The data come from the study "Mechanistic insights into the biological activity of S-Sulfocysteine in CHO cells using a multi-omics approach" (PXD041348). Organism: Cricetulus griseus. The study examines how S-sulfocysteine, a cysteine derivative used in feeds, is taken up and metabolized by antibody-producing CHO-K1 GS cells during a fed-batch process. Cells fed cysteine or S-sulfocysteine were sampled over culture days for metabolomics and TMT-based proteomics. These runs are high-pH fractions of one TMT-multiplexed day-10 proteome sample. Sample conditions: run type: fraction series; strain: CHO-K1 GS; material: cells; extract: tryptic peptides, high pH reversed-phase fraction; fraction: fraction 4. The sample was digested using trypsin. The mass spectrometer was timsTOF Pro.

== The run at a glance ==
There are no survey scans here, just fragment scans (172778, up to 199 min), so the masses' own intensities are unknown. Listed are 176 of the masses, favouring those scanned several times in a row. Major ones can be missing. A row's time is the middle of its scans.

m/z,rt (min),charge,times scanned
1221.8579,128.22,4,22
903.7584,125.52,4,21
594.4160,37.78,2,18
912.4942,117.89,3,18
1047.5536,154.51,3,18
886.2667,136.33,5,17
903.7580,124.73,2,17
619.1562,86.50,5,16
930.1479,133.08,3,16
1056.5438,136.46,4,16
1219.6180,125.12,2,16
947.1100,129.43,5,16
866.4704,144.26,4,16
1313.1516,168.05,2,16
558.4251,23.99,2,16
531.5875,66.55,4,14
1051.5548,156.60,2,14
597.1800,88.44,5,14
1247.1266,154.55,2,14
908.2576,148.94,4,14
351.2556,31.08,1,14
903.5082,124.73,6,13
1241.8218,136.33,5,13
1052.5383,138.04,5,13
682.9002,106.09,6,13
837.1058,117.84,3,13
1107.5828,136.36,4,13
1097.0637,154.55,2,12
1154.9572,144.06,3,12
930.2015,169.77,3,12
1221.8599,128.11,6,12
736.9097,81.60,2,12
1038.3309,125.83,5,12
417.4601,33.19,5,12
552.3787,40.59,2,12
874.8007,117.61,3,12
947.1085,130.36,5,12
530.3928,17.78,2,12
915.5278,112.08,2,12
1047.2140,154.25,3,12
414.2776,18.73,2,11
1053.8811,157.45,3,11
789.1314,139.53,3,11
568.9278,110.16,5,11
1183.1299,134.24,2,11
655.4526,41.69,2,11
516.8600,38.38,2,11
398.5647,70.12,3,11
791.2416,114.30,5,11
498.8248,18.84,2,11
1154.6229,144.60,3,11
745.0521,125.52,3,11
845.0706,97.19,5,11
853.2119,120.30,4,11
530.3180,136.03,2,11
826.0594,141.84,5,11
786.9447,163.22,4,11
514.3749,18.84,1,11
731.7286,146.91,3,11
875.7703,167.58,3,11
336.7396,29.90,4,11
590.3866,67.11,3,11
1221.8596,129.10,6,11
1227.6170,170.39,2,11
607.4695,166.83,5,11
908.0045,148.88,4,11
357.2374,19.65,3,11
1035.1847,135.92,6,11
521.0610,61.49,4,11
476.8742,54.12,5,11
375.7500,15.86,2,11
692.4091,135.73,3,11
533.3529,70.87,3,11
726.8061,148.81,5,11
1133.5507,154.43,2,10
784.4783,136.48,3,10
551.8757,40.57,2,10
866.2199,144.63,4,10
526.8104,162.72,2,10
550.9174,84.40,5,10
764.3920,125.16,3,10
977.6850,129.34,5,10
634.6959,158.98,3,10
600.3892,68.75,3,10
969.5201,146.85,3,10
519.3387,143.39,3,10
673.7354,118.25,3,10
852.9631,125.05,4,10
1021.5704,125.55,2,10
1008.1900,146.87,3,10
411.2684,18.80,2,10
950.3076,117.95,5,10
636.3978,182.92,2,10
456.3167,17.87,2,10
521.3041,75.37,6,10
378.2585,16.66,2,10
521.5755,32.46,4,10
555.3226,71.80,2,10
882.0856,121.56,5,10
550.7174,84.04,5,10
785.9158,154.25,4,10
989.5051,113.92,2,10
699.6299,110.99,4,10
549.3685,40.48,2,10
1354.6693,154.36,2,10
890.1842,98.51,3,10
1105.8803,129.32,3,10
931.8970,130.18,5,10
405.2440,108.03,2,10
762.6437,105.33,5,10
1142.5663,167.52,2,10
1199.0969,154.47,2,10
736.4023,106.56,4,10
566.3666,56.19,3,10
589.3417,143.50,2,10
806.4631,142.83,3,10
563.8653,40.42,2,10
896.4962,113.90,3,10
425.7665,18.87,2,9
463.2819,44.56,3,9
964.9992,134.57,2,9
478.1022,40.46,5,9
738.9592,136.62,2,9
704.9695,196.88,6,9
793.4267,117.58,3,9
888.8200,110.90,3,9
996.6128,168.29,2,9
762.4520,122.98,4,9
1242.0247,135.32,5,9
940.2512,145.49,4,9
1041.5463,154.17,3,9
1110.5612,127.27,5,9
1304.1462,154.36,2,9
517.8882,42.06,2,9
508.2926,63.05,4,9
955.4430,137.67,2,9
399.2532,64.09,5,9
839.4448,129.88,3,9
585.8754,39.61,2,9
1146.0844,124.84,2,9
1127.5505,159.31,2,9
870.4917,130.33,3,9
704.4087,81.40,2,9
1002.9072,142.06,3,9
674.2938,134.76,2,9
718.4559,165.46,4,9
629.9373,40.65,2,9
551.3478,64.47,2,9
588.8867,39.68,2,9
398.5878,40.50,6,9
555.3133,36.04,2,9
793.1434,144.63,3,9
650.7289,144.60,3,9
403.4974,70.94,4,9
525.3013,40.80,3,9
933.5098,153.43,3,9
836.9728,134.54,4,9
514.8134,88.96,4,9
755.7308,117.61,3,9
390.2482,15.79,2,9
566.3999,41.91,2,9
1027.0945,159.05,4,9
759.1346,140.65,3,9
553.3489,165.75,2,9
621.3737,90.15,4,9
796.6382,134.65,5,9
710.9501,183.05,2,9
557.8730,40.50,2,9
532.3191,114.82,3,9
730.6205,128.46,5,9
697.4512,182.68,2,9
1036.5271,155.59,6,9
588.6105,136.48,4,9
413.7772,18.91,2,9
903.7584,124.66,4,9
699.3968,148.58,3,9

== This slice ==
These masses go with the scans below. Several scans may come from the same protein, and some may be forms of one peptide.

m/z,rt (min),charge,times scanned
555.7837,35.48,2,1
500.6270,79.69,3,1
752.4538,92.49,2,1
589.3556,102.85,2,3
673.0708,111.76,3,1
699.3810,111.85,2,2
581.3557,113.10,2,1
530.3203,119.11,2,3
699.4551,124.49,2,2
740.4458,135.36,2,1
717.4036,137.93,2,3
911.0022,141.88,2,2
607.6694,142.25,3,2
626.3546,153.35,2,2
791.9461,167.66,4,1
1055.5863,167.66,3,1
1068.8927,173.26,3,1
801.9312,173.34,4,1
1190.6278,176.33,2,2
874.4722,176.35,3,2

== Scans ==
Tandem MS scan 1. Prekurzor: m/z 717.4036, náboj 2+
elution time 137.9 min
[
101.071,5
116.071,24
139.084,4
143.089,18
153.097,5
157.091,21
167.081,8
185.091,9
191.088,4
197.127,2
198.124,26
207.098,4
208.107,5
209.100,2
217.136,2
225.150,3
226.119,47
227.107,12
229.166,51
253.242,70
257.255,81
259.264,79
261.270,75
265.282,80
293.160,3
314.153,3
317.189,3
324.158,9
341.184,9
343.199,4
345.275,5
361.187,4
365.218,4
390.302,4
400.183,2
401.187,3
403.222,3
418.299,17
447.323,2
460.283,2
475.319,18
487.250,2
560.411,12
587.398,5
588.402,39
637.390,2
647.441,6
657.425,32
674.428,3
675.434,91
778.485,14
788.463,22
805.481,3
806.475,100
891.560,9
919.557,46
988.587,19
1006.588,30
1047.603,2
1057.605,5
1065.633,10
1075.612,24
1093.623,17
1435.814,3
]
Candidate: [TMTpro]-LGISMLSSPQP - 99%
Fragment annotation:
[
101.071,5 [Imm-Q]
116.071,24 [y1]
139.084,4 [unassigned]
143.089,18 [unassigned]
153.097,5 [unassigned]
157.091,21 [unassigned]
167.081,8 [int(SP-18)]
185.091,9 [int(SP)]
191.088,4 [unassigned]
197.127,2 [unassigned]
198.124,26 [unassigned]
207.098,4 [unassigned]
208.107,5 [unassigned]
209.100,2 [unassigned]
217.136,2 [unassigned]
225.150,3 [unassigned]
226.119,47 [y2-18]
227.107,12 [unassigned]
229.166,51 [unassigned]
253.242,70 [unassigned]
257.255,81 [unassigned]
259.264,79 [unassigned]
261.270,75 [unassigned]
265.282,80 [unassigned]
293.160,3 [unassigned]
314.153,3 [unassigned]
317.189,3 [unassigned]
324.158,9 [y3-17]
341.184,9 [y3]
343.199,4 [unassigned]
345.275,5 [unassigned]
361.187,4 [unassigned]
365.218,4 [unassigned]
390.302,4 [a1]
400.183,2 [int(SSPQ)]
401.187,3 [unassigned]
403.222,3 [unassigned]
418.299,17 [b1]
447.323,2 [a2]
460.283,2 [unassigned]
475.319,18 [b2]
487.250,2 [unassigned]
560.411,12 [a3]
587.398,5 [unassigned]
588.402,39 [b3]
637.390,2 [unassigned]
647.441,6 [a4]
657.425,32 [b4-18]
674.428,3 [unassigned]
675.434,91 [b4]
778.485,14 [a5]
788.463,22 [b5-18]
805.481,3 [unassigned]
806.475,100 [b5]
891.560,9 [a6]
919.557,46 [b6]
988.587,19 [b7-18]
1006.588,30 [b7]
1047.603,2 [unassigned]
1057.605,5 [unassigned]
1065.633,10 [a8]
1075.612,24 [b8-18]
1093.623,17 [b8]
1435.814,3 [unassigned]
]

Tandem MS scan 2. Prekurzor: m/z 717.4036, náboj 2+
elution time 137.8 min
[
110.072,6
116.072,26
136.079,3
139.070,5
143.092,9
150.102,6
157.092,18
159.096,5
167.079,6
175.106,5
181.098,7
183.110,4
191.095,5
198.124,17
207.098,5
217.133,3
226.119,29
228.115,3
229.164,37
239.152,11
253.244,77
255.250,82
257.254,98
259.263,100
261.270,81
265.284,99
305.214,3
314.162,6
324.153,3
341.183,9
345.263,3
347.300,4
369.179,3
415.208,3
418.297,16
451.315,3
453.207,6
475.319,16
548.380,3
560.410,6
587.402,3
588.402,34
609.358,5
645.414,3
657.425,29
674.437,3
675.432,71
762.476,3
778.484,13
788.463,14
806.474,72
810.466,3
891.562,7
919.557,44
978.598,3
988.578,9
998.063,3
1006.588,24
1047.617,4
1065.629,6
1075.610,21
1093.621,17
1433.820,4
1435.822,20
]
Same precursor as scan 1 and at about the same time. Shared peaks include that scan's b3, b4, b5, b6, b7, b8, y1 and y3.
Candidate: [TMTpro]-LGISMLSSPQP - 99%
Fragment annotation:
[
110.072,6 [unassigned]
116.072,26 [y1]
136.079,3 [unassigned]
139.070,5 [unassigned]
143.092,9 [unassigned]
150.102,6 [unassigned]
157.092,18 [unassigned]
159.096,5 [unassigned]
167.079,6 [unassigned]
175.106,5 [unassigned]
181.098,7 [unassigned]
183.110,4 [unassigned]
191.095,5 [unassigned]
198.124,17 [unassigned]
207.098,5 [unassigned]
217.133,3 [unassigned]
226.119,29 [y2-18]
228.115,3 [unassigned]
229.164,37 [unassigned]
239.152,11 [unassigned]
253.244,77 [unassigned]
255.250,82 [unassigned]
257.254,98 [unassigned]
259.263,100 [unassigned]
261.270,81 [unassigned]
265.284,99 [unassigned]
305.214,3 [intact tag]
314.162,6 [unassigned]
324.153,3 [y3-17]
341.183,9 [y3]
345.263,3 [unassigned]
347.300,4 [unassigned]
369.179,3 [unassigned]
415.208,3 [unassigned]
418.297,16 [b1]
451.315,3 [unassigned]
453.207,6 [unassigned]
475.319,16 [b2]
548.380,3 [unassigned]
560.410,6 [a3]
587.402,3 [unassigned]
588.402,34 [b3]
609.358,5 [unassigned]
645.414,3 [unassigned]
657.425,29 [b4-18]
674.437,3 [unassigned]
675.432,71 [b4]
762.476,3 [unassigned]
778.484,13 [a5]
788.463,14 [b5-18]
806.474,72 [b5]
810.466,3 [unassigned]
891.562,7 [a6]
919.557,44 [b6]
978.598,3 [a7]
988.578,9 [b7-18]
998.063,3 [unassigned]
1006.588,24 [b7]
1047.617,4 [unassigned]
1065.629,6 [a8]
1075.610,21 [b8-18]
1093.621,17 [b8]
1433.820,4 [unassigned]
1435.822,20 [unassigned]
]

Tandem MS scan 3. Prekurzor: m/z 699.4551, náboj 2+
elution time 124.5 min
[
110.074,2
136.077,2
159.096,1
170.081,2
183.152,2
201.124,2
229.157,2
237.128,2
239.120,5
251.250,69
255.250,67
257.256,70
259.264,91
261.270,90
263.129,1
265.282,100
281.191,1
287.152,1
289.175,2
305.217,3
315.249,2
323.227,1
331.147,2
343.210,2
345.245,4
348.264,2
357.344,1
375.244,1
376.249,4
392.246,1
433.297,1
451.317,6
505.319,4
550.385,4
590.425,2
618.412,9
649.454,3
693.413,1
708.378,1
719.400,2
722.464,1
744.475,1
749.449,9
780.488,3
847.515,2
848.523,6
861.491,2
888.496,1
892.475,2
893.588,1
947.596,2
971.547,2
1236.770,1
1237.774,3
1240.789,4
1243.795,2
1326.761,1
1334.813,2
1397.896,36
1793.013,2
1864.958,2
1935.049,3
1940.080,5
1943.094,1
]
Candidate: [TMTpro]-SLLMVVK[TMTpro] - 80%; anything else - 20%
Fragment annotation:
[
110.074,2 [unassigned]
136.077,2 [unassigned]
159.096,1 [unassigned]
170.081,2 [unassigned]
183.152,2 [unassigned]
201.124,2 [unassigned]
229.157,2 [unassigned]
237.128,2 [unassigned]
239.120,5 [unassigned]
251.250,69 [unassigned]
255.250,67 [unassigned]
257.256,70 [unassigned]
259.264,91 [unassigned]
261.270,90 [unassigned]
263.129,1 [unassigned]
265.282,100 [unassigned]
281.191,1 [unassigned]
287.152,1 [unassigned]
289.175,2 [unassigned]
305.217,3 [unassigned]
315.249,2 [unassigned]
323.227,1 [unassigned]
331.147,2 [unassigned]
343.210,2 [unassigned]
345.245,4 [unassigned]
348.264,2 [unassigned]
357.344,1 [unassigned]
375.244,1 [unassigned]
376.249,4 [unassigned]
392.246,1 [b1]
433.297,1 [unassigned]
451.317,6 [y1]
505.319,4 [unassigned]
550.385,4 [y2]
590.425,2 [a3]
618.412,9 [b3]
649.454,3 [y3]
693.413,1 [unassigned]
708.378,1 [unassigned]
719.400,2 [unassigned]
722.464,1 [unassigned]
744.475,1 [unassigned]
749.449,9 [b4]
780.488,3 [y4]
847.515,2 [unassigned]
848.523,6 [b5]
861.491,2 [unassigned]
888.496,1 [unassigned]
892.475,2 [unassigned]
893.588,1 [y5]
947.596,2 [b6]
971.547,2 [unassigned]
1236.770,1 [unassigned]
1237.774,3 [unassigned]
1240.789,4 [unassigned]
1243.795,2 [unassigned]
1326.761,1 [unassigned]
1334.813,2 [unassigned]
1397.896,36 [p]
1793.013,2 [unassigned]
1864.958,2 [unassigned]
1935.049,3 [unassigned]
1940.080,5 [unassigned]
1943.094,1 [unassigned]
]

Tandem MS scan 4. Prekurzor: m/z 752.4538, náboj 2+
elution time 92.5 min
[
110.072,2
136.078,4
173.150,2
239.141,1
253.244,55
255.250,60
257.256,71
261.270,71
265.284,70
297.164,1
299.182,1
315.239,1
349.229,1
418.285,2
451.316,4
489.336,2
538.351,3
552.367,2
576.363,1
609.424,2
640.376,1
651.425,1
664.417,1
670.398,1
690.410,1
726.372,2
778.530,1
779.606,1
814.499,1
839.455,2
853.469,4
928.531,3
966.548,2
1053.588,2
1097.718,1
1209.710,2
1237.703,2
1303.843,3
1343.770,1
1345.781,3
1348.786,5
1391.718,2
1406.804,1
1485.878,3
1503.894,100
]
Candidate: [TMTpro]-LASNYISK[TMTpro] - 90%
Fragment annotation:
[
110.072,2 [unassigned]
136.078,4 [Imm-Y]
173.150,2 [unassigned]
239.141,1 [unassigned]
253.244,55 [unassigned]
255.250,60 [unassigned]
257.256,71 [unassigned]
261.270,71 [unassigned]
265.284,70 [unassigned]
297.164,1 [unassigned]
299.182,1 [unassigned]
315.239,1 [unassigned]
349.229,1 [unassigned]
418.285,2 [unassigned]
451.316,4 [y1]
489.336,2 [b2]
538.351,3 [y2]
552.367,2 [unassigned]
576.363,1 [b3]
609.424,2 [unassigned]
640.376,1 [unassigned]
651.425,1 [y3]
664.417,1 [unassigned]
670.398,1 [unassigned]
690.410,1 [b4]
726.372,2 [unassigned]
778.530,1 [unassigned]
779.606,1 [unassigned]
814.499,1 [y4]
839.455,2 [unassigned]
853.469,4 [b5]
928.531,3 [y5]
966.548,2 [b6]
1053.588,2 [b7]
1097.718,1 [unassigned]
1209.710,2 [unassigned]
1237.703,2 [unassigned]
1303.843,3 [unassigned]
1343.770,1 [unassigned]
1345.781,3 [unassigned]
1348.786,5 [unassigned]
1391.718,2 [unassigned]
1406.804,1 [unassigned]
1485.878,3 [unassigned]
1503.894,100 [p]
]

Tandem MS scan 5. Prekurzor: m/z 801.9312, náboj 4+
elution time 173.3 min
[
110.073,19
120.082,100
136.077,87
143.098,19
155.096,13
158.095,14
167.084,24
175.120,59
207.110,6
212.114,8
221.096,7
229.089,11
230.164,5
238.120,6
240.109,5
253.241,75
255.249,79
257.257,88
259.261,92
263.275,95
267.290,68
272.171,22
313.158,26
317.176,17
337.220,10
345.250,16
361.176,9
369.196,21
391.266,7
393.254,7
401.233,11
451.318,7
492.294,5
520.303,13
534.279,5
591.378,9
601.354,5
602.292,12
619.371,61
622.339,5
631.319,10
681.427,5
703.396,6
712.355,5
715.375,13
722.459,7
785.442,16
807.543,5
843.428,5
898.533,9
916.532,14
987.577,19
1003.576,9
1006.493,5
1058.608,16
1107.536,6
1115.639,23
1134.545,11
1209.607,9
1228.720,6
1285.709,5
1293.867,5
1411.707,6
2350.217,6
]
Candidate: [TMTpro]-AGSVPSLAAGLFFGSLAGYGAYQLSQDPR - 90%
Fragment annotation:
[
110.073,19 [unassigned]
120.082,100 [Imm-F]
136.077,87 [Imm-Y]
143.098,19 [unassigned]
155.096,13 [unassigned]
158.095,14 [y1-17]
167.084,24 [unassigned]
175.120,59 [y1]
207.110,6 [unassigned]
212.114,8 [unassigned]
221.096,7 [unassigned]
229.089,11 [unassigned]
230.164,5 [unassigned]
238.120,6 [unassigned]
240.109,5 [unassigned]
253.241,75 [unassigned]
255.249,79 [unassigned]
257.257,88 [unassigned]
259.261,92 [unassigned]
263.275,95 [unassigned]
267.290,68 [unassigned]
272.171,22 [y2]
313.158,26 [unassigned]
317.176,17 [unassigned]
337.220,10 [unassigned]
345.250,16 [unassigned]
361.176,9 [unassigned]
369.196,21 [unassigned]
391.266,7 [unassigned]
393.254,7 [unassigned]
401.233,11 [unassigned]
451.318,7 [unassigned]
492.294,5 [unassigned]
520.303,13 [b3]
534.279,5 [unassigned]
591.378,9 [a4]
601.354,5 [b4-18]
602.292,12 [y5]
619.371,61 [b4]
622.339,5 [unassigned]
631.319,10 [unassigned]
681.427,5 [unassigned]
703.396,6 [unassigned]
712.355,5 [unassigned]
715.375,13 [y6]
722.459,7 [unassigned]
785.442,16 [b6-18]
807.543,5 [unassigned]
843.428,5 [y7]
898.533,9 [b7-18]
916.532,14 [b7]
987.577,19 [b8]
1003.576,9 [unassigned]
1006.493,5 [y8]
1058.608,16 [b9]
1107.536,6 [unassigned]
1115.639,23 [b10]
1134.545,11 [y10]
1209.607,9 [unassigned]
1228.720,6 [b11]
1285.709,5 [unassigned]
1293.867,5 [unassigned]
1411.707,6 [unassigned]
2350.217,6 [unassigned]
]

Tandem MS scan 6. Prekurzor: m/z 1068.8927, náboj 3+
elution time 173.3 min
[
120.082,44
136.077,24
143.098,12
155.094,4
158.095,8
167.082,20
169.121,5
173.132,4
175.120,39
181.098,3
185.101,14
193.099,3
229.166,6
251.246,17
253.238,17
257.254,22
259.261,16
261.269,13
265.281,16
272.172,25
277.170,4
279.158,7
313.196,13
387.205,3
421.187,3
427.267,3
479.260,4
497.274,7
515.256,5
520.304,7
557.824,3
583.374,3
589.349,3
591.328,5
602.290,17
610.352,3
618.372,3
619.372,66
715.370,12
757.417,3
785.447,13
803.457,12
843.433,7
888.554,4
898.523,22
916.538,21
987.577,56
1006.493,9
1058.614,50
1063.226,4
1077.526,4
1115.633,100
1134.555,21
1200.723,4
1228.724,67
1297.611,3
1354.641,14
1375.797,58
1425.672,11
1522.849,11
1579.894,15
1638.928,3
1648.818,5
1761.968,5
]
The same neutral mass as scan 5, at another charge and at about the same time. Recurring here: that scan's b11, y1, y2, y5, y6, y7, y8 and y10.
Candidate: [TMTpro]-AGSVPSLAAGLFFGSLAGYGAYQLSQDPR - 99%
Fragment annotation:
[
120.082,44 [Imm-F]
136.077,24 [Imm-Y]
143.098,12 [unassigned]
155.094,4 [unassigned]
158.095,8 [y1-17]
167.082,20 [unassigned]
169.121,5 [unassigned]
173.132,4 [unassigned]
175.120,39 [y1]
181.098,3 [unassigned]
185.101,14 [y3-18(2+)]
193.099,3 [unassigned]
229.166,6 [unassigned]
251.246,17 [unassigned]
253.238,17 [unassigned]
257.254,22 [unassigned]
259.261,16 [unassigned]
261.269,13 [unassigned]
265.281,16 [unassigned]
272.172,25 [y2]
277.170,4 [unassigned]
279.158,7 [unassigned]
313.196,13 [unassigned]
387.205,3 [y3]
421.187,3 [unassigned]
427.267,3 [unassigned]
479.260,4 [unassigned]
497.274,7 [int(PSLAAG)]
515.256,5 [y4]
520.304,7 [b3]
557.824,3 [unassigned]
583.374,3 [unassigned]
589.349,3 [unassigned]
591.328,5 [unassigned]
602.290,17 [y5]
610.352,3 [unassigned]
618.372,3 [unassigned]
619.372,66 [b4]
715.370,12 [y6]
757.417,3 [unassigned]
785.447,13 [b6-18]
803.457,12 [b6]
843.433,7 [y7]
888.554,4 [unassigned]
898.523,22 [b7-18]
916.538,21 [b7]
987.577,56 [b8]
1006.493,9 [y8]
1058.614,50 [b9]
1063.226,4 [p-17(3+)]
1077.526,4 [y9]
1115.633,100 [b10]
1134.555,21 [y10]
1200.723,4 [a11]
1228.724,67 [b11]
1297.611,3 [y11]
1354.641,14 [y12]
1375.797,58 [b12]
1425.672,11 [y13]
1522.849,11 [b13]
1579.894,15 [b14]
1638.928,3 [unassigned]
1648.818,5 [unassigned]
1761.968,5 [b16-18]
]

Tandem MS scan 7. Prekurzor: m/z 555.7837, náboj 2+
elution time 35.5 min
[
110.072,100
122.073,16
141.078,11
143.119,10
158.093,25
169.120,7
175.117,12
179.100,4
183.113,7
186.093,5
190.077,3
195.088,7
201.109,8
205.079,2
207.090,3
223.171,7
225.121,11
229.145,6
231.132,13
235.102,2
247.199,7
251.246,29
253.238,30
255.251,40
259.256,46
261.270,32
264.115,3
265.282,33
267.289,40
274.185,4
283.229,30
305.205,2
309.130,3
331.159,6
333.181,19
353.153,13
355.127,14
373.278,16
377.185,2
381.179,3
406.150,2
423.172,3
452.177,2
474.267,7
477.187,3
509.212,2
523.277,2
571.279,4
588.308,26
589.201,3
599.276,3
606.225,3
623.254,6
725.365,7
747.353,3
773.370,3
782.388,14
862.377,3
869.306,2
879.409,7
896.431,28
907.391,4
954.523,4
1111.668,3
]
Candidate: not identified

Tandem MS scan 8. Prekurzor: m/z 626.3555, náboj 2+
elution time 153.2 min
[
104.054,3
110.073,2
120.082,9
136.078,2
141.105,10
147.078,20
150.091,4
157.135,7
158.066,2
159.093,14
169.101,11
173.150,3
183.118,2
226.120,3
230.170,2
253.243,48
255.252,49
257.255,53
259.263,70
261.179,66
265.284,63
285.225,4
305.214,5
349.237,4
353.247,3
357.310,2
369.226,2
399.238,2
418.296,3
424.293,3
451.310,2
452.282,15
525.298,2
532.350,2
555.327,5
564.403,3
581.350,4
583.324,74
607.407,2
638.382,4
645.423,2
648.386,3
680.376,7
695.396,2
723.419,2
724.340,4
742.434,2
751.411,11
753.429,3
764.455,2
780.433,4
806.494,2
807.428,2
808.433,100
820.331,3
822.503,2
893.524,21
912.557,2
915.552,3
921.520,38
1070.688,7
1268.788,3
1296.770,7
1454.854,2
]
Candidate: [TMTpro]-FMPAGLIAGA - 99%
Fragment annotation:
[
104.054,3 [Imm-M]
110.073,2 [unassigned]
120.082,9 [Imm-F]
136.078,2 [unassigned]
141.105,10 [unassigned]
147.078,20 [y2]
150.091,4 [unassigned]
157.135,7 [unassigned]
158.066,2 [unassigned]
159.093,14 [unassigned]
169.101,11 [unassigned]
173.150,3 [unassigned]
183.118,2 [unassigned]
226.120,3 [int(PAG)]
230.170,2 [unassigned]
253.243,48 [unassigned]
255.252,49 [unassigned]
257.255,53 [unassigned]
259.263,70 [unassigned]
261.179,66 [unassigned]
265.284,63 [unassigned]
285.225,4 [unassigned]
305.214,5 [intact tag]
349.237,4 [unassigned]
353.247,3 [unassigned]
357.310,2 [unassigned]
369.226,2 [unassigned]
399.238,2 [unassigned]
418.296,3 [unassigned]
424.293,3 [a1]
451.310,2 [unassigned]
452.282,15 [b1]
525.298,2 [unassigned]
532.350,2 [unassigned]
555.327,5 [a2]
564.403,3 [unassigned]
581.350,4 [unassigned]
583.324,74 [b2]
607.407,2 [unassigned]
638.382,4 [unassigned]
645.423,2 [unassigned]
648.386,3 [unassigned]
680.376,7 [b3]
695.396,2 [unassigned]
723.419,2 [a4]
724.340,4 [unassigned]
742.434,2 [unassigned]
751.411,11 [b4]
753.429,3 [unassigned]
764.455,2 [unassigned]
780.433,4 [unassigned]
806.494,2 [unassigned]
807.428,2 [unassigned]
808.433,100 [b5]
820.331,3 [unassigned]
822.503,2 [unassigned]
893.524,21 [a6]
912.557,2 [unassigned]
915.552,3 [unassigned]
921.520,38 [b6]
1070.688,7 [unassigned]
1268.788,3 [unassigned]
1296.770,7 [unassigned]
1454.854,2 [unassigned]
]

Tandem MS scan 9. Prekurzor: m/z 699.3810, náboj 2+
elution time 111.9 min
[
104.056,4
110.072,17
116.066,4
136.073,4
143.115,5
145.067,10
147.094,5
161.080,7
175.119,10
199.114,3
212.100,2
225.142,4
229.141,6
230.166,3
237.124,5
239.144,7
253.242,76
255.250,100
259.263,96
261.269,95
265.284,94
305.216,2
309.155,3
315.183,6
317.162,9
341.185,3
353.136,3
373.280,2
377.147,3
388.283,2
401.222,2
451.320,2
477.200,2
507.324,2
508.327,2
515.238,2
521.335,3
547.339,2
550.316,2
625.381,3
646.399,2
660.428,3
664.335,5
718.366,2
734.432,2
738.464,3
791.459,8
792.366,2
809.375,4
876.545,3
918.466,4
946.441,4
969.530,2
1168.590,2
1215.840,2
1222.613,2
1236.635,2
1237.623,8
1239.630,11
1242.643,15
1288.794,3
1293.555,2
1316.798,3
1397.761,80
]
Candidate: [TMTpro]-SGTLAGIMGMR - 45%; anything else - 55%
Fragment annotation:
[
104.056,4 [unassigned]
110.072,17 [unassigned]
116.066,4 [unassigned]
136.073,4 [unassigned]
143.115,5 [unassigned]
145.067,10 [unassigned]
147.094,5 [unassigned]
161.080,7 [unassigned]
175.119,10 [y1]
199.114,3 [unassigned]
212.100,2 [unassigned]
225.142,4 [unassigned]
229.141,6 [unassigned]
230.166,3 [unassigned]
237.124,5 [unassigned]
239.144,7 [unassigned]
253.242,76 [unassigned]
255.250,100 [unassigned]
259.263,96 [unassigned]
261.269,95 [unassigned]
265.284,94 [unassigned]
305.216,2 [intact tag]
309.155,3 [unassigned]
315.183,6 [unassigned]
317.162,9 [unassigned]
341.185,3 [unassigned]
353.136,3 [unassigned]
373.280,2 [unassigned]
377.147,3 [unassigned]
388.283,2 [unassigned]
401.222,2 [unassigned]
451.320,2 [unassigned]
477.200,2 [y4-17]
507.324,2 [unassigned]
508.327,2 [unassigned]
515.238,2 [unassigned]
521.335,3 [unassigned]
547.339,2 [unassigned]
550.316,2 [b3]
625.381,3 [unassigned]
646.399,2 [unassigned]
660.428,3 [unassigned]
664.335,5 [unassigned]
718.366,2 [unassigned]
734.432,2 [b5]
738.464,3 [unassigned]
791.459,8 [b6]
792.366,2 [unassigned]
809.375,4 [unassigned]
876.545,3 [unassigned]
918.466,4 [unassigned]
946.441,4 [unassigned]
969.530,2 [unassigned]
1168.590,2 [unassigned]
1215.840,2 [unassigned]
1222.613,2 [unassigned]
1236.635,2 [unassigned]
1237.623,8 [unassigned]
1239.630,11 [unassigned]
1242.643,15 [unassigned]
1288.794,3 [unassigned]
1293.555,2 [unassigned]
1316.798,3 [unassigned]
1397.761,80 [p]
]

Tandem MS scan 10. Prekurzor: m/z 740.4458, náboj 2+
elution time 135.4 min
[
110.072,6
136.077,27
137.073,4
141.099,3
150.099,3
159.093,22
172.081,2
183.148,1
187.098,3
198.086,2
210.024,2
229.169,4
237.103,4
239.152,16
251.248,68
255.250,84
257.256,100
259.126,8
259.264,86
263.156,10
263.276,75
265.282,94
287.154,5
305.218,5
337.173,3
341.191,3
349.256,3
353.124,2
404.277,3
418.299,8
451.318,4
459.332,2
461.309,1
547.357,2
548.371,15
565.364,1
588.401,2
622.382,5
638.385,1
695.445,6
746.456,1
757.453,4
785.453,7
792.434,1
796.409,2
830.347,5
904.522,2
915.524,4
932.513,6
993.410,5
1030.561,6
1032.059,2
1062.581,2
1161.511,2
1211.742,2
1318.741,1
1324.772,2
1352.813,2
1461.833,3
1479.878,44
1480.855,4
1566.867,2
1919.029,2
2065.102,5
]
Candidate: [TMTpro]-IFGYFPK[TMTpro] - 90%
Fragment annotation:
[
110.072,6 [unassigned]
136.077,27 [Imm-Y]
137.073,4 [unassigned]
141.099,3 [unassigned]
150.099,3 [unassigned]
159.093,22 [unassigned]
172.081,2 [unassigned]
183.148,1 [unassigned]
187.098,3 [unassigned]
198.086,2 [unassigned]
210.024,2 [unassigned]
229.169,4 [unassigned]
237.103,4 [unassigned]
239.152,16 [unassigned]
251.248,68 [unassigned]
255.250,84 [unassigned]
257.256,100 [unassigned]
259.126,8 [unassigned]
259.264,86 [unassigned]
263.156,10 [unassigned]
263.276,75 [unassigned]
265.282,94 [unassigned]
287.154,5 [unassigned]
305.218,5 [unassigned]
337.173,3 [unassigned]
341.191,3 [unassigned]
349.256,3 [unassigned]
353.124,2 [unassigned]
404.277,3 [unassigned]
418.299,8 [b1]
451.318,4 [y1]
459.332,2 [unassigned]
461.309,1 [unassigned]
547.357,2 [b2-18]
548.371,15 [y2]
565.364,1 [b2]
588.401,2 [unassigned]
622.382,5 [b3]
638.385,1 [unassigned]
695.445,6 [y3]
746.456,1 [unassigned]
757.453,4 [a4]
785.453,7 [b4]
792.434,1 [unassigned]
796.409,2 [unassigned]
830.347,5 [unassigned]
904.522,2 [a5]
915.524,4 [y5]
932.513,6 [b5]
993.410,5 [unassigned]
1030.561,6 [unassigned]
1032.059,2 [unassigned]
1062.581,2 [y6]
1161.511,2 [unassigned]
1211.742,2 [unassigned]
1318.741,1 [unassigned]
1324.772,2 [unassigned]
1352.813,2 [unassigned]
1461.833,3 [unassigned]
1479.878,44 [p]
1480.855,4 [unassigned]
1566.867,2 [unassigned]
1919.029,2 [unassigned]
2065.102,5 [unassigned]
]

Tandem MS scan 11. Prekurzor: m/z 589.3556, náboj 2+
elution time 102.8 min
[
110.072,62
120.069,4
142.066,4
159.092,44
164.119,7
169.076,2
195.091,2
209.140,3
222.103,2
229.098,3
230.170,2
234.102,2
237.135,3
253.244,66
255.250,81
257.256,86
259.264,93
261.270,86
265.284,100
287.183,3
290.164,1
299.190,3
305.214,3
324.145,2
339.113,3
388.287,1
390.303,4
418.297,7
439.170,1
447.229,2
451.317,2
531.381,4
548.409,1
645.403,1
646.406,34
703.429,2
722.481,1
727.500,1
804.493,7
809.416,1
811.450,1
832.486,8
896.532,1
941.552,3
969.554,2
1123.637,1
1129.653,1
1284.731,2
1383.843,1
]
Candidate: unknown

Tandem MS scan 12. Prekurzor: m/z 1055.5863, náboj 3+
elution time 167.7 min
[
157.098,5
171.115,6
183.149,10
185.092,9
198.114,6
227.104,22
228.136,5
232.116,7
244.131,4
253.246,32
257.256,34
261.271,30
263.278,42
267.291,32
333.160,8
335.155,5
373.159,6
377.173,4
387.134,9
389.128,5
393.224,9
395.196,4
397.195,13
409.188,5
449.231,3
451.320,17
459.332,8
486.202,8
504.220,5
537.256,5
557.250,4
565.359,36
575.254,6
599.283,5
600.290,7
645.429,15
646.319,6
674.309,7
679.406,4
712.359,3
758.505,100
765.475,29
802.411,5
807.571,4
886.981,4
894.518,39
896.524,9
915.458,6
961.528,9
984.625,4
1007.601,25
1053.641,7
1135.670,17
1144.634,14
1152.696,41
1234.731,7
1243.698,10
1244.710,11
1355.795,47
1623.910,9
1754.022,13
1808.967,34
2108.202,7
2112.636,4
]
Candidate: [TMTpro]-VQILPEC[Carbamidomethyl]VLPSTMSAVQLESLNK[TMTpro] - 99%
Fragment annotation:
[
157.098,5 [unassigned]
171.115,6 [unassigned]
183.149,10 [unassigned]
185.092,9 [unassigned]
198.114,6 [unassigned]
227.104,22 [unassigned]
228.136,5 [unassigned]
232.116,7 [unassigned]
244.131,4 [unassigned]
253.246,32 [unassigned]
257.256,34 [unassigned]
261.271,30 [unassigned]
263.278,42 [unassigned]
267.291,32 [unassigned]
333.160,8 [unassigned]
335.155,5 [unassigned]
373.159,6 [unassigned]
377.173,4 [unassigned]
387.134,9 [int(PEC[Carbamidomethyl])]
389.128,5 [unassigned]
393.224,9 [unassigned]
395.196,4 [unassigned]
397.195,13 [unassigned]
409.188,5 [unassigned]
449.231,3 [unassigned]
451.320,17 [y1]
459.332,8 [unassigned]
486.202,8 [int(PEC[Carbamidomethyl]V)]
504.220,5 [unassigned]
537.256,5 [unassigned]
557.250,4 [unassigned]
565.359,36 [y2]
575.254,6 [unassigned]
599.283,5 [int(PEC[Carbamidomethyl]VL)]
600.290,7 [unassigned]
645.429,15 [b3]
646.319,6 [unassigned]
674.309,7 [unassigned]
679.406,4 [unassigned]
712.359,3 [unassigned]
758.505,100 [b4]
765.475,29 [y4]
802.411,5 [unassigned]
807.571,4 [unassigned]
886.981,4 [unassigned]
894.518,39 [y5]
896.524,9 [unassigned]
915.458,6 [unassigned]
961.528,9 [y15(2+)]
984.625,4 [unassigned]
1007.601,25 [y6]
1053.641,7 [unassigned]
1135.670,17 [y7]
1144.634,14 [b7]
1152.696,41 [unassigned]
1234.731,7 [y8]
1243.698,10 [b8]
1244.710,11 [b8+i]
1355.795,47 [unassigned]
1623.910,9 [b12-18]
1754.022,13 [unassigned]
1808.967,34 [y14]
2108.202,7 [unassigned]
2112.636,4 [unassigned]
]

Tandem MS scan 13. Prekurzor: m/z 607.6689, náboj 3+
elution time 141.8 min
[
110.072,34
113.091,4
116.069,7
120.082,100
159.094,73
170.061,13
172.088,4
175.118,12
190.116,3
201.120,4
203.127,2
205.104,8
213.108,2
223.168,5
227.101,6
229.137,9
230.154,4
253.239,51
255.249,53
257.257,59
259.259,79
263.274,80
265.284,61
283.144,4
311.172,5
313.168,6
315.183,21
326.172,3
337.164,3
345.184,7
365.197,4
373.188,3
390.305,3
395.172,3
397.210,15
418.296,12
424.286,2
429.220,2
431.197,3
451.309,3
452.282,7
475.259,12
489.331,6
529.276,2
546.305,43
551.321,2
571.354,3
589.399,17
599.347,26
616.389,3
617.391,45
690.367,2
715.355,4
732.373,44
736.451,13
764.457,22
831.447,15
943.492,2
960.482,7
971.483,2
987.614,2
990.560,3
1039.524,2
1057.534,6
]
Candidate: [TMTpro]-LAGAFPEVWAGSVGR - 99%
Fragment annotation:
[
110.072,34 [unassigned]
113.091,4 [unassigned]
116.069,7 [unassigned]
120.082,100 [Imm-F]
159.094,73 [Imm-W]
170.061,13 [unassigned]
172.088,4 [unassigned]
175.118,12 [y1]
190.116,3 [unassigned]
201.120,4 [unassigned]
203.127,2 [unassigned]
205.104,8 [unassigned]
213.108,2 [unassigned]
223.168,5 [unassigned]
227.101,6 [unassigned]
229.137,9 [unassigned]
230.154,4 [unassigned]
253.239,51 [unassigned]
255.249,53 [unassigned]
257.257,59 [unassigned]
259.259,79 [unassigned]
263.274,80 [unassigned]
265.284,61 [unassigned]
283.144,4 [unassigned]
311.172,5 [unassigned]
313.168,6 [unassigned]
315.183,21 [unassigned]
326.172,3 [int(PEV)]
337.164,3 [unassigned]
345.184,7 [unassigned]
365.197,4 [unassigned]
373.188,3 [int(GAFP)]
390.305,3 [a1]
395.172,3 [unassigned]
397.210,15 [unassigned]
418.296,12 [b1]
424.286,2 [unassigned]
429.220,2 [unassigned]
431.197,3 [unassigned]
451.309,3 [unassigned]
452.282,7 [unassigned]
475.259,12 [y5]
489.331,6 [b2]
529.276,2 [y10(2+)]
546.305,43 [unassigned]
551.321,2 [unassigned]
571.354,3 [unassigned]
589.399,17 [a4]
599.347,26 [unassigned]
616.389,3 [unassigned]
617.391,45 [b4]
690.367,2 [unassigned]
715.355,4 [y7-17]
732.373,44 [y7]
736.451,13 [unassigned]
764.457,22 [b5]
831.447,15 [y8]
943.492,2 [unassigned]
960.482,7 [y9]
971.483,2 [unassigned]
987.614,2 [unassigned]
990.560,3 [b7]
1039.524,2 [y10-18]
1057.534,6 [y10]
]

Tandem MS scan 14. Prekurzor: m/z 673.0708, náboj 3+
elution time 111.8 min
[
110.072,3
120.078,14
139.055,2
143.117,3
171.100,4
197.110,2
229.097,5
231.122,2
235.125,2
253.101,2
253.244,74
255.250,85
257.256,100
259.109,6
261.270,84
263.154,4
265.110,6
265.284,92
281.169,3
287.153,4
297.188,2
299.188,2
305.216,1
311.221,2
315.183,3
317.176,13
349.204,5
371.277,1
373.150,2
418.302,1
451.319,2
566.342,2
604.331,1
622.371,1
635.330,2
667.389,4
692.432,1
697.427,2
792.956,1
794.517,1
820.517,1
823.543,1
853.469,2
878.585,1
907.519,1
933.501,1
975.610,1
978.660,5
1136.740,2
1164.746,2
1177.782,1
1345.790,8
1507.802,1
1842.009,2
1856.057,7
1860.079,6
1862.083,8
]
Candidate: [TMTpro]-K[TMTpro]GIAWWTDK[TMTpro] - 70%; anything else - 30%
Fragment annotation:
[
110.072,3 [unassigned]
120.078,14 [unassigned]
139.055,2 [unassigned]
143.117,3 [unassigned]
171.100,4 [unassigned]
197.110,2 [unassigned]
229.097,5 [unassigned]
231.122,2 [unassigned]
235.125,2 [unassigned]
253.101,2 [unassigned]
253.244,74 [unassigned]
255.250,85 [unassigned]
257.256,100 [unassigned]
259.109,6 [unassigned]
261.270,84 [unassigned]
263.154,4 [unassigned]
265.110,6 [unassigned]
265.284,92 [unassigned]
281.169,3 [unassigned]
287.153,4 [unassigned]
297.188,2 [unassigned]
299.188,2 [unassigned]
305.216,1 [intact tag]
311.221,2 [unassigned]
315.183,3 [unassigned]
317.176,13 [unassigned]
349.204,5 [unassigned]
371.277,1 [unassigned]
373.150,2 [unassigned]
418.302,1 [unassigned]
451.319,2 [y1]
566.342,2 [y2]
604.331,1 [unassigned]
622.371,1 [unassigned]
635.330,2 [unassigned]
667.389,4 [y3]
692.432,1 [unassigned]
697.427,2 [unassigned]
792.956,1 [unassigned]
794.517,1 [unassigned]
820.517,1 [unassigned]
823.543,1 [unassigned]
853.469,2 [y4]
878.585,1 [unassigned]
907.519,1 [unassigned]
933.501,1 [unassigned]
975.610,1 [unassigned]
978.660,5 [b4]
1136.740,2 [a5]
1164.746,2 [b5]
1177.782,1 [unassigned]
1345.790,8 [unassigned]
1507.802,1 [unassigned]
1842.009,2 [unassigned]
1856.057,7 [unassigned]
1860.079,6 [unassigned]
1862.083,8 [unassigned]
]

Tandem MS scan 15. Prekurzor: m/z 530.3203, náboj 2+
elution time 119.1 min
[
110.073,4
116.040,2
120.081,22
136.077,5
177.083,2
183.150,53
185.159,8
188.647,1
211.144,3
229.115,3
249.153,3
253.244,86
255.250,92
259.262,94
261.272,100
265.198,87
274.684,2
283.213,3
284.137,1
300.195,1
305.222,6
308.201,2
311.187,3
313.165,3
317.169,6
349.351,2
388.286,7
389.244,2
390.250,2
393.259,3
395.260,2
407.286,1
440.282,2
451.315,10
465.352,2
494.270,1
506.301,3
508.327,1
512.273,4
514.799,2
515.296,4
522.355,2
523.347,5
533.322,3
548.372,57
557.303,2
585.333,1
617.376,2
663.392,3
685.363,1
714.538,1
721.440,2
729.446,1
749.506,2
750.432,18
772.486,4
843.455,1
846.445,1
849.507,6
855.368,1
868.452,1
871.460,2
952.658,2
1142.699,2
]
Candidate: no confident match

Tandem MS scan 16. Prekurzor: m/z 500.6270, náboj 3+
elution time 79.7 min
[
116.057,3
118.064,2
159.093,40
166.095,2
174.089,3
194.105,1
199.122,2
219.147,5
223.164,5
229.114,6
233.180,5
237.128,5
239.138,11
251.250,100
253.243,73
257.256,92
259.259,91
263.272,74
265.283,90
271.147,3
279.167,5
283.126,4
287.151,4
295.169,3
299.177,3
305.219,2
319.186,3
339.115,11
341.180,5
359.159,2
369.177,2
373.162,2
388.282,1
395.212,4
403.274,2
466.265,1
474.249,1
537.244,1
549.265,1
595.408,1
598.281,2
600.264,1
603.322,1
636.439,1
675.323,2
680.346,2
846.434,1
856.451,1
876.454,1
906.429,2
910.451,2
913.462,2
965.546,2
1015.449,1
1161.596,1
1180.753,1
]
Candidate: unknown

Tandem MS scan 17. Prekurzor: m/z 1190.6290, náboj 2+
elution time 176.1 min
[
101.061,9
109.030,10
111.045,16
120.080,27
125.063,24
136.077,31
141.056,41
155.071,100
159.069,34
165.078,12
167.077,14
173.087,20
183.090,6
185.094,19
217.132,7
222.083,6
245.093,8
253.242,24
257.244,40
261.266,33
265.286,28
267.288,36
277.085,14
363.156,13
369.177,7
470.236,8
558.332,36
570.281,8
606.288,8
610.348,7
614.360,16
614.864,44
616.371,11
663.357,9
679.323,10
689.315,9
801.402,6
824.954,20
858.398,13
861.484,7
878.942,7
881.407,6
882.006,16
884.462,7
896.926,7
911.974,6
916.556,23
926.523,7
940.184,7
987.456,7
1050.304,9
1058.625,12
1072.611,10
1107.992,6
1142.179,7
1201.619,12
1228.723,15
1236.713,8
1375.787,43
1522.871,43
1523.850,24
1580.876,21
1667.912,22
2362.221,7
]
Compared with scan 6, the neutral mass is about 824.41 Da lighter. Recurring here: that scan's b7, b9, b11, b12 and b13.
Candidate: [TMTpro]-AGSVPSLAAGLFFGSLAGYGAY - 55%; anything else - 45%
Fragment annotation:
[
101.061,9 [unassigned]
109.030,10 [unassigned]
111.045,16 [unassigned]
120.080,27 [Imm-F]
125.063,24 [unassigned]
136.077,31 [Imm-Y]
141.056,41 [unassigned]
155.071,100 [unassigned]
159.069,34 [unassigned]
165.078,12 [unassigned]
167.077,14 [unassigned]
173.087,20 [unassigned]
183.090,6 [unassigned]
185.094,19 [unassigned]
217.132,7 [unassigned]
222.083,6 [unassigned]
245.093,8 [unassigned]
253.242,24 [unassigned]
257.244,40 [unassigned]
261.266,33 [unassigned]
265.286,28 [unassigned]
267.288,36 [unassigned]
277.085,14 [unassigned]
363.156,13 [unassigned]
369.177,7 [unassigned]
470.236,8 [unassigned]
558.332,36 [unassigned]
570.281,8 [unassigned]
606.288,8 [unassigned]
610.348,7 [unassigned]
614.360,16 [unassigned]
614.864,44 [unassigned]
616.371,11 [unassigned]
663.357,9 [unassigned]
679.323,10 [unassigned]
689.315,9 [unassigned]
801.402,6 [unassigned]
824.954,20 [unassigned]
858.398,13 [y9]
861.484,7 [unassigned]
878.942,7 [unassigned]
881.407,6 [unassigned]
882.006,16 [unassigned]
884.462,7 [unassigned]
896.926,7 [unassigned]
911.974,6 [unassigned]
916.556,23 [b7]
926.523,7 [unassigned]
940.184,7 [unassigned]
987.456,7 [y10-18]
1050.304,9 [unassigned]
1058.625,12 [b9]
1072.611,10 [unassigned]
1107.992,6 [unassigned]
1142.179,7 [unassigned]
1201.619,12 [unassigned]
1228.723,15 [b11]
1236.713,8 [unassigned]
1375.787,43 [b12]
1522.871,43 [b13]
1523.850,24 [unassigned]
1580.876,21 [unassigned]
1667.912,22 [unassigned]
2362.221,7 [unassigned]
]

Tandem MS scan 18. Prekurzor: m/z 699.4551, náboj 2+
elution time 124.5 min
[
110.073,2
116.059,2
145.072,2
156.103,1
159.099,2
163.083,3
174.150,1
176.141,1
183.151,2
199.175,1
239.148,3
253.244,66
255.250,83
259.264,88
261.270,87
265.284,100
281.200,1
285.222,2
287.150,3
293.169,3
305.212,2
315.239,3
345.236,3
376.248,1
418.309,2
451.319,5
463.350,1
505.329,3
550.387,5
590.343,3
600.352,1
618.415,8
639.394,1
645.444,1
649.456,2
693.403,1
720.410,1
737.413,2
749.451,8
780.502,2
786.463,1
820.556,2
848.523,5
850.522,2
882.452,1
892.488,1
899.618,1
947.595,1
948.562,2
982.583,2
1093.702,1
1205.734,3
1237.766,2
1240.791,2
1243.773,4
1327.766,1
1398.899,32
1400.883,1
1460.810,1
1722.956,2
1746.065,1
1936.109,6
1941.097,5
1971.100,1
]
Candidate: [TMTpro]-SLLMVVK[TMTpro] - 50%; anything else - 50%
Fragment annotation:
[
110.073,2 [unassigned]
116.059,2 [unassigned]
145.072,2 [unassigned]
156.103,1 [unassigned]
159.099,2 [unassigned]
163.083,3 [unassigned]
174.150,1 [unassigned]
176.141,1 [unassigned]
183.151,2 [unassigned]
199.175,1 [unassigned]
239.148,3 [unassigned]
253.244,66 [unassigned]
255.250,83 [unassigned]
259.264,88 [unassigned]
261.270,87 [unassigned]
265.284,100 [unassigned]
281.200,1 [unassigned]
285.222,2 [unassigned]
287.150,3 [unassigned]
293.169,3 [unassigned]
305.212,2 [intact tag]
315.239,3 [unassigned]
345.236,3 [unassigned]
376.248,1 [unassigned]
418.309,2 [unassigned]
451.319,5 [y1]
463.350,1 [unassigned]
505.329,3 [b2]
550.387,5 [y2]
590.343,3 [unassigned]
600.352,1 [unassigned]
618.415,8 [b3]
639.394,1 [unassigned]
645.444,1 [unassigned]
649.456,2 [y3]
693.403,1 [unassigned]
720.410,1 [unassigned]
737.413,2 [unassigned]
749.451,8 [b4]
780.502,2 [y4]
786.463,1 [unassigned]
820.556,2 [unassigned]
848.523,5 [b5]
850.522,2 [unassigned]
882.452,1 [unassigned]
892.488,1 [unassigned]
899.618,1 [unassigned]
947.595,1 [b6]
948.562,2 [unassigned]
982.583,2 [unassigned]
1093.702,1 [unassigned]
1205.734,3 [unassigned]
1237.766,2 [unassigned]
1240.791,2 [unassigned]
1243.773,4 [unassigned]
1327.766,1 [unassigned]
1398.899,32 [unassigned]
1400.883,1 [unassigned]
1460.810,1 [unassigned]
1722.956,2 [unassigned]
1746.065,1 [unassigned]
1936.109,6 [unassigned]
1941.097,5 [unassigned]
1971.100,1 [unassigned]
]

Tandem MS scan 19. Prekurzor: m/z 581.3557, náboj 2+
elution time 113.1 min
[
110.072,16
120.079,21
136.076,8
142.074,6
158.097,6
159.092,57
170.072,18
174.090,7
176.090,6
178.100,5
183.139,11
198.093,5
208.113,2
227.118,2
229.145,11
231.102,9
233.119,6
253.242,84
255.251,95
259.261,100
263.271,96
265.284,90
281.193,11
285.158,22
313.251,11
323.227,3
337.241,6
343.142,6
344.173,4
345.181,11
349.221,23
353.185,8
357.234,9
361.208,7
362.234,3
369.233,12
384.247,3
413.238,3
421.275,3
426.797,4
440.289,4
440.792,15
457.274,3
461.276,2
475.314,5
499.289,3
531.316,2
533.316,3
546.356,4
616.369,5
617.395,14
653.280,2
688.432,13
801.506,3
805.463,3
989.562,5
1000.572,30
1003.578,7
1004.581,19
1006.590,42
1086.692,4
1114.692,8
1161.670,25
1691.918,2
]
Candidate: [TMTpro]-GLAAALWR - 90%
Fragment annotation:
[
110.072,16 [unassigned]
120.079,21 [unassigned]
136.076,8 [unassigned]
142.074,6 [unassigned]
158.097,6 [unassigned]
159.092,57 [Imm-W]
170.072,18 [unassigned]
174.090,7 [unassigned]
176.090,6 [unassigned]
178.100,5 [unassigned]
183.139,11 [unassigned]
198.093,5 [unassigned]
208.113,2 [unassigned]
227.118,2 [unassigned]
229.145,11 [unassigned]
231.102,9 [unassigned]
233.119,6 [unassigned]
253.242,84 [unassigned]
255.251,95 [unassigned]
259.261,100 [unassigned]
263.271,96 [unassigned]
265.284,90 [unassigned]
281.193,11 [unassigned]
285.158,22 [unassigned]
313.251,11 [unassigned]
323.227,3 [unassigned]
337.241,6 [unassigned]
343.142,6 [unassigned]
344.173,4 [y2-17]
345.181,11 [unassigned]
349.221,23 [unassigned]
353.185,8 [unassigned]
357.234,9 [unassigned]
361.208,7 [unassigned]
362.234,3 [b1]
369.233,12 [unassigned]
384.247,3 [unassigned]
413.238,3 [unassigned]
421.275,3 [unassigned]
426.797,4 [unassigned]
440.289,4 [unassigned]
440.792,15 [unassigned]
457.274,3 [unassigned]
461.276,2 [unassigned]
475.314,5 [b2]
499.289,3 [unassigned]
531.316,2 [unassigned]
533.316,3 [unassigned]
546.356,4 [b3]
616.369,5 [unassigned]
617.395,14 [b4]
653.280,2 [unassigned]
688.432,13 [b5]
801.506,3 [b6]
805.463,3 [unassigned]
989.562,5 [unassigned]
1000.572,30 [unassigned]
1003.578,7 [unassigned]
1004.581,19 [unassigned]
1006.590,42 [unassigned]
1086.692,4 [unassigned]
1114.692,8 [unassigned]
1161.670,25 [unassigned]
1691.918,2 [unassigned]
]

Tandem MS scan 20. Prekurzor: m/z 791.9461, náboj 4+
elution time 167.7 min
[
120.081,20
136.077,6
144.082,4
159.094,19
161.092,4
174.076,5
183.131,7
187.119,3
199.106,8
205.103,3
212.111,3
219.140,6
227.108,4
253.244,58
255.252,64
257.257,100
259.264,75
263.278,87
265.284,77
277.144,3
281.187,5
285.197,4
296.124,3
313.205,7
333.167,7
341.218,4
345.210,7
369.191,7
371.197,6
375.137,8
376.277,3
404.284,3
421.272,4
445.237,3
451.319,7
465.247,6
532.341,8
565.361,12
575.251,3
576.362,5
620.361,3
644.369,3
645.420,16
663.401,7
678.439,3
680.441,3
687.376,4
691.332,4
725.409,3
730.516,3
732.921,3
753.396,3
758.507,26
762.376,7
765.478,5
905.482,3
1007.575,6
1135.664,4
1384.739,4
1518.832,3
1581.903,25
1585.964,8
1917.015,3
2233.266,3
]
The same neutral mass as scan 12, at another charge and at about the same time. The peaks in common include scan 12's b3, b4, y1, y2, y4 and y7.
Candidate: [TMTpro]-VQILPEC[Carbamidomethyl]VLPSTMSAVQLESLNK[TMTpro] - 90%
Fragment annotation:
[
120.081,20 [unassigned]
136.077,6 [unassigned]
144.082,4 [unassigned]
159.094,19 [unassigned]
161.092,4 [unassigned]
174.076,5 [unassigned]
183.131,7 [unassigned]
187.119,3 [unassigned]
199.106,8 [unassigned]
205.103,3 [unassigned]
212.111,3 [unassigned]
219.140,6 [unassigned]
227.108,4 [unassigned]
253.244,58 [unassigned]
255.252,64 [unassigned]
257.257,100 [unassigned]
259.264,75 [unassigned]
263.278,87 [unassigned]
265.284,77 [unassigned]
277.144,3 [unassigned]
281.187,5 [unassigned]
285.197,4 [unassigned]
296.124,3 [unassigned]
313.205,7 [unassigned]
333.167,7 [unassigned]
341.218,4 [unassigned]
345.210,7 [unassigned]
369.191,7 [unassigned]
371.197,6 [unassigned]
375.137,8 [unassigned]
376.277,3 [unassigned]
404.284,3 [b1]
421.272,4 [unassigned]
445.237,3 [unassigned]
451.319,7 [y1]
465.247,6 [unassigned]
532.341,8 [b2]
565.361,12 [y2]
575.251,3 [unassigned]
576.362,5 [unassigned]
620.361,3 [unassigned]
644.369,3 [unassigned]
645.420,16 [b3]
663.401,7 [unassigned]
678.439,3 [y3]
680.441,3 [unassigned]
687.376,4 [unassigned]
691.332,4 [unassigned]
725.409,3 [unassigned]
730.516,3 [a4]
732.921,3 [unassigned]
753.396,3 [unassigned]
758.507,26 [b4]
762.376,7 [unassigned]
765.478,5 [y4]
905.482,3 [unassigned]
1007.575,6 [unassigned]
1135.664,4 [y7]
1384.739,4 [unassigned]
1518.832,3 [unassigned]
1581.903,25 [unassigned]
1585.964,8 [unassigned]
1917.015,3 [unassigned]
2233.266,3 [unassigned]
]

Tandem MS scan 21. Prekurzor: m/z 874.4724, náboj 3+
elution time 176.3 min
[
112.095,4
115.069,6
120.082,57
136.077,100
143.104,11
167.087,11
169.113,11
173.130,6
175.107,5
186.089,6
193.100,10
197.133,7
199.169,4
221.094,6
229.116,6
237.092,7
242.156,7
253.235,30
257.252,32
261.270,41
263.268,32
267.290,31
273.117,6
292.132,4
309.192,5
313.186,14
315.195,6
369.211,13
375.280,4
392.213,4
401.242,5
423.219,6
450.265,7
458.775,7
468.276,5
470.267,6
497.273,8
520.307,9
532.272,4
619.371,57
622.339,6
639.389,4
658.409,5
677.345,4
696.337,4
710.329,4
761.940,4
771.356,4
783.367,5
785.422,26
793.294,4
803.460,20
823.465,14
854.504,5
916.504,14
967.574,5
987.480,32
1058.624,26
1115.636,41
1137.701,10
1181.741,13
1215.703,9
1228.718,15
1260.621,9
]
Compared with scan 6, the neutral mass is about 583.26 Da lighter. Recurring here: scan 6's b3, b4, b6, b9, b10 and b11.
Candidate: [TMTpro]-AGSVPSLAAGLFFGSLAGYGAYQL - 85%; anything else - 15%
Fragment annotation:
[
112.095,4 [unassigned]
115.069,6 [unassigned]
120.082,57 [Imm-F]
136.077,100 [Imm-Y]
143.104,11 [unassigned]
167.087,11 [unassigned]
169.113,11 [unassigned]
173.130,6 [unassigned]
175.107,5 [unassigned]
186.089,6 [unassigned]
193.100,10 [unassigned]
197.133,7 [unassigned]
199.169,4 [unassigned]
221.094,6 [unassigned]
229.116,6 [unassigned]
237.092,7 [unassigned]
242.156,7 [unassigned]
253.235,30 [unassigned]
257.252,32 [unassigned]
261.270,41 [unassigned]
263.268,32 [unassigned]
267.290,31 [unassigned]
273.117,6 [unassigned]
292.132,4 [unassigned]
309.192,5 [unassigned]
313.186,14 [int(LAAG)]
315.195,6 [unassigned]
369.211,13 [int(PSLA)]
375.280,4 [unassigned]
392.213,4 [unassigned]
401.242,5 [unassigned]
423.219,6 [y3]
450.265,7 [unassigned]
458.775,7 [unassigned]
468.276,5 [unassigned]
470.267,6 [unassigned]
497.273,8 [int(PSLAAG)]
520.307,9 [b3]
532.272,4 [unassigned]
619.371,57 [b4]
622.339,6 [unassigned]
639.389,4 [unassigned]
658.409,5 [unassigned]
677.345,4 [unassigned]
696.337,4 [unassigned]
710.329,4 [unassigned]
761.940,4 [unassigned]
771.356,4 [y7]
783.367,5 [unassigned]
785.422,26 [unassigned]
793.294,4 [unassigned]
803.460,20 [b6]
823.465,14 [unassigned]
854.504,5 [unassigned]
916.504,14 [unassigned]
967.574,5 [unassigned]
987.480,32 [unassigned]
1058.624,26 [b9]
1115.636,41 [b10]
1137.701,10 [unassigned]
1181.741,13 [unassigned]
1215.703,9 [unassigned]
1228.718,15 [b11]
1260.621,9 [unassigned]
]

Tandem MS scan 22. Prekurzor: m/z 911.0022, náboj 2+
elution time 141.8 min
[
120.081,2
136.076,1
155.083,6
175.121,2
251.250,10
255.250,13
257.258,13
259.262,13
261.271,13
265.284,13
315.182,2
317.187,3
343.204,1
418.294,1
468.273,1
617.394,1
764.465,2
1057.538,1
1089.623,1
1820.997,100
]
Same neutral mass as scan 13, at another charge and at about the same time. Shared peaks include that scan's b1, b4, b5, y1 and y10.
Candidate: [TMTpro]-LAGAFPEVWAGSVGR - 90%
Fragment annotation:
[
120.081,2 [Imm-F]
136.076,1 [unassigned]
155.083,6 [unassigned]
175.121,2 [y1]
251.250,10 [unassigned]
255.250,13 [unassigned]
257.258,13 [unassigned]
259.262,13 [unassigned]
261.271,13 [unassigned]
265.284,13 [unassigned]
315.182,2 [unassigned]
317.187,3 [unassigned]
343.204,1 [unassigned]
418.294,1 [b1]
468.273,1 [unassigned]
617.394,1 [b4]
764.465,2 [b5]
1057.538,1 [y10]
1089.623,1 [b8]
1820.997,100 [p]
]

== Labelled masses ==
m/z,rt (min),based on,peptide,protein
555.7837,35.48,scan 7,unassigned,-
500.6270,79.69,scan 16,unassigned,-
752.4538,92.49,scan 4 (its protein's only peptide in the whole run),[TMTpro]-LASNYISK[TMTpro],Mblac2 (rests on one peptide)
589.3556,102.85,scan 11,unassigned,-
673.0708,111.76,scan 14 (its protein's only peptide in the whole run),[TMTpro]-K[TMTpro]GIAWWTDK[TMTpro] (uncertain),"Tmem30a, if the peptide is right (rests on one peptide)"
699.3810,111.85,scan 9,[TMTpro]-SGTLAGIMGMR (only a guess),"Tmem14c, if the peptide is right"
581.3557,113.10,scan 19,[TMTpro]-GLAAALWR,Ubiquinol-cytochrome c reductase complex chaperone CBP3-like (G3HAQ4)
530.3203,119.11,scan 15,unassigned,-
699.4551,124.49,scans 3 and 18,[TMTpro]-SLLMVVK[TMTpro] (uncertain),"Tmem14c, if the peptide is right"
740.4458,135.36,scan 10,[TMTpro]-IFGYFPK[TMTpro],Melanoma inhibitory activity protein 3 (G3GRB9)
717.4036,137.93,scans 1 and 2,[TMTpro]-LGISMLSSPQP,Tmem14c
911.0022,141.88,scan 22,[TMTpro]-LAGAFPEVWAGSVGR,Melanoma inhibitory activity protein 3 (G3GRB9)
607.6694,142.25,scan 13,[TMTpro]-LAGAFPEVWAGSVGR,Melanoma inhibitory activity protein 3 (G3GRB9)
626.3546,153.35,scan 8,[TMTpro]-FMPAGLIAGA,Tmem14c
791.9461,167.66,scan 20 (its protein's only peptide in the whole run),[TMTpro]-VQILPEC[Carbamidomethyl]VLPSTMSAVQLESLNK[TMTpro],Protein cereblon (A0A061HX13) (rests on one peptide)
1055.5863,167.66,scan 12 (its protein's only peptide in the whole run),[TMTpro]-VQILPEC[Carbamidomethyl]VLPSTMSAVQLESLNK[TMTpro],Protein cereblon (A0A061HX13) (rests on one peptide)
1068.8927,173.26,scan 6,[TMTpro]-AGSVPSLAAGLFFGSLAGYGAYQLSQDPR,Tmem14c
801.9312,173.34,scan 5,[TMTpro]-AGSVPSLAAGLFFGSLAGYGAYQLSQDPR,Tmem14c
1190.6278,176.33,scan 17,[TMTpro]-AGSVPSLAAGLFFGSLAGYGAY (uncertain),"Tmem14c, if the peptide is right"
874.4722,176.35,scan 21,[TMTpro]-AGSVPSLAAGLFFGSLAGYGAYQL,Tmem14c

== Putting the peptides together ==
- Scans 1, 2, 5, 6, 8 and 21: 4 peptides of Transmembrane protein 14C (Tmem14c, A0A061IDB4). These scans cover residues 33-61, 87-96 and 104-114 of its 114 residues. Scans 3, 9, 17 and 18 may belong here too.
- Scans 10, 13 and 22: 2 peptides of Melanoma inhibitory activity protein 3 (I79_000063, G3GRB9). These scans cover residues 32-53 of its 1914 residues.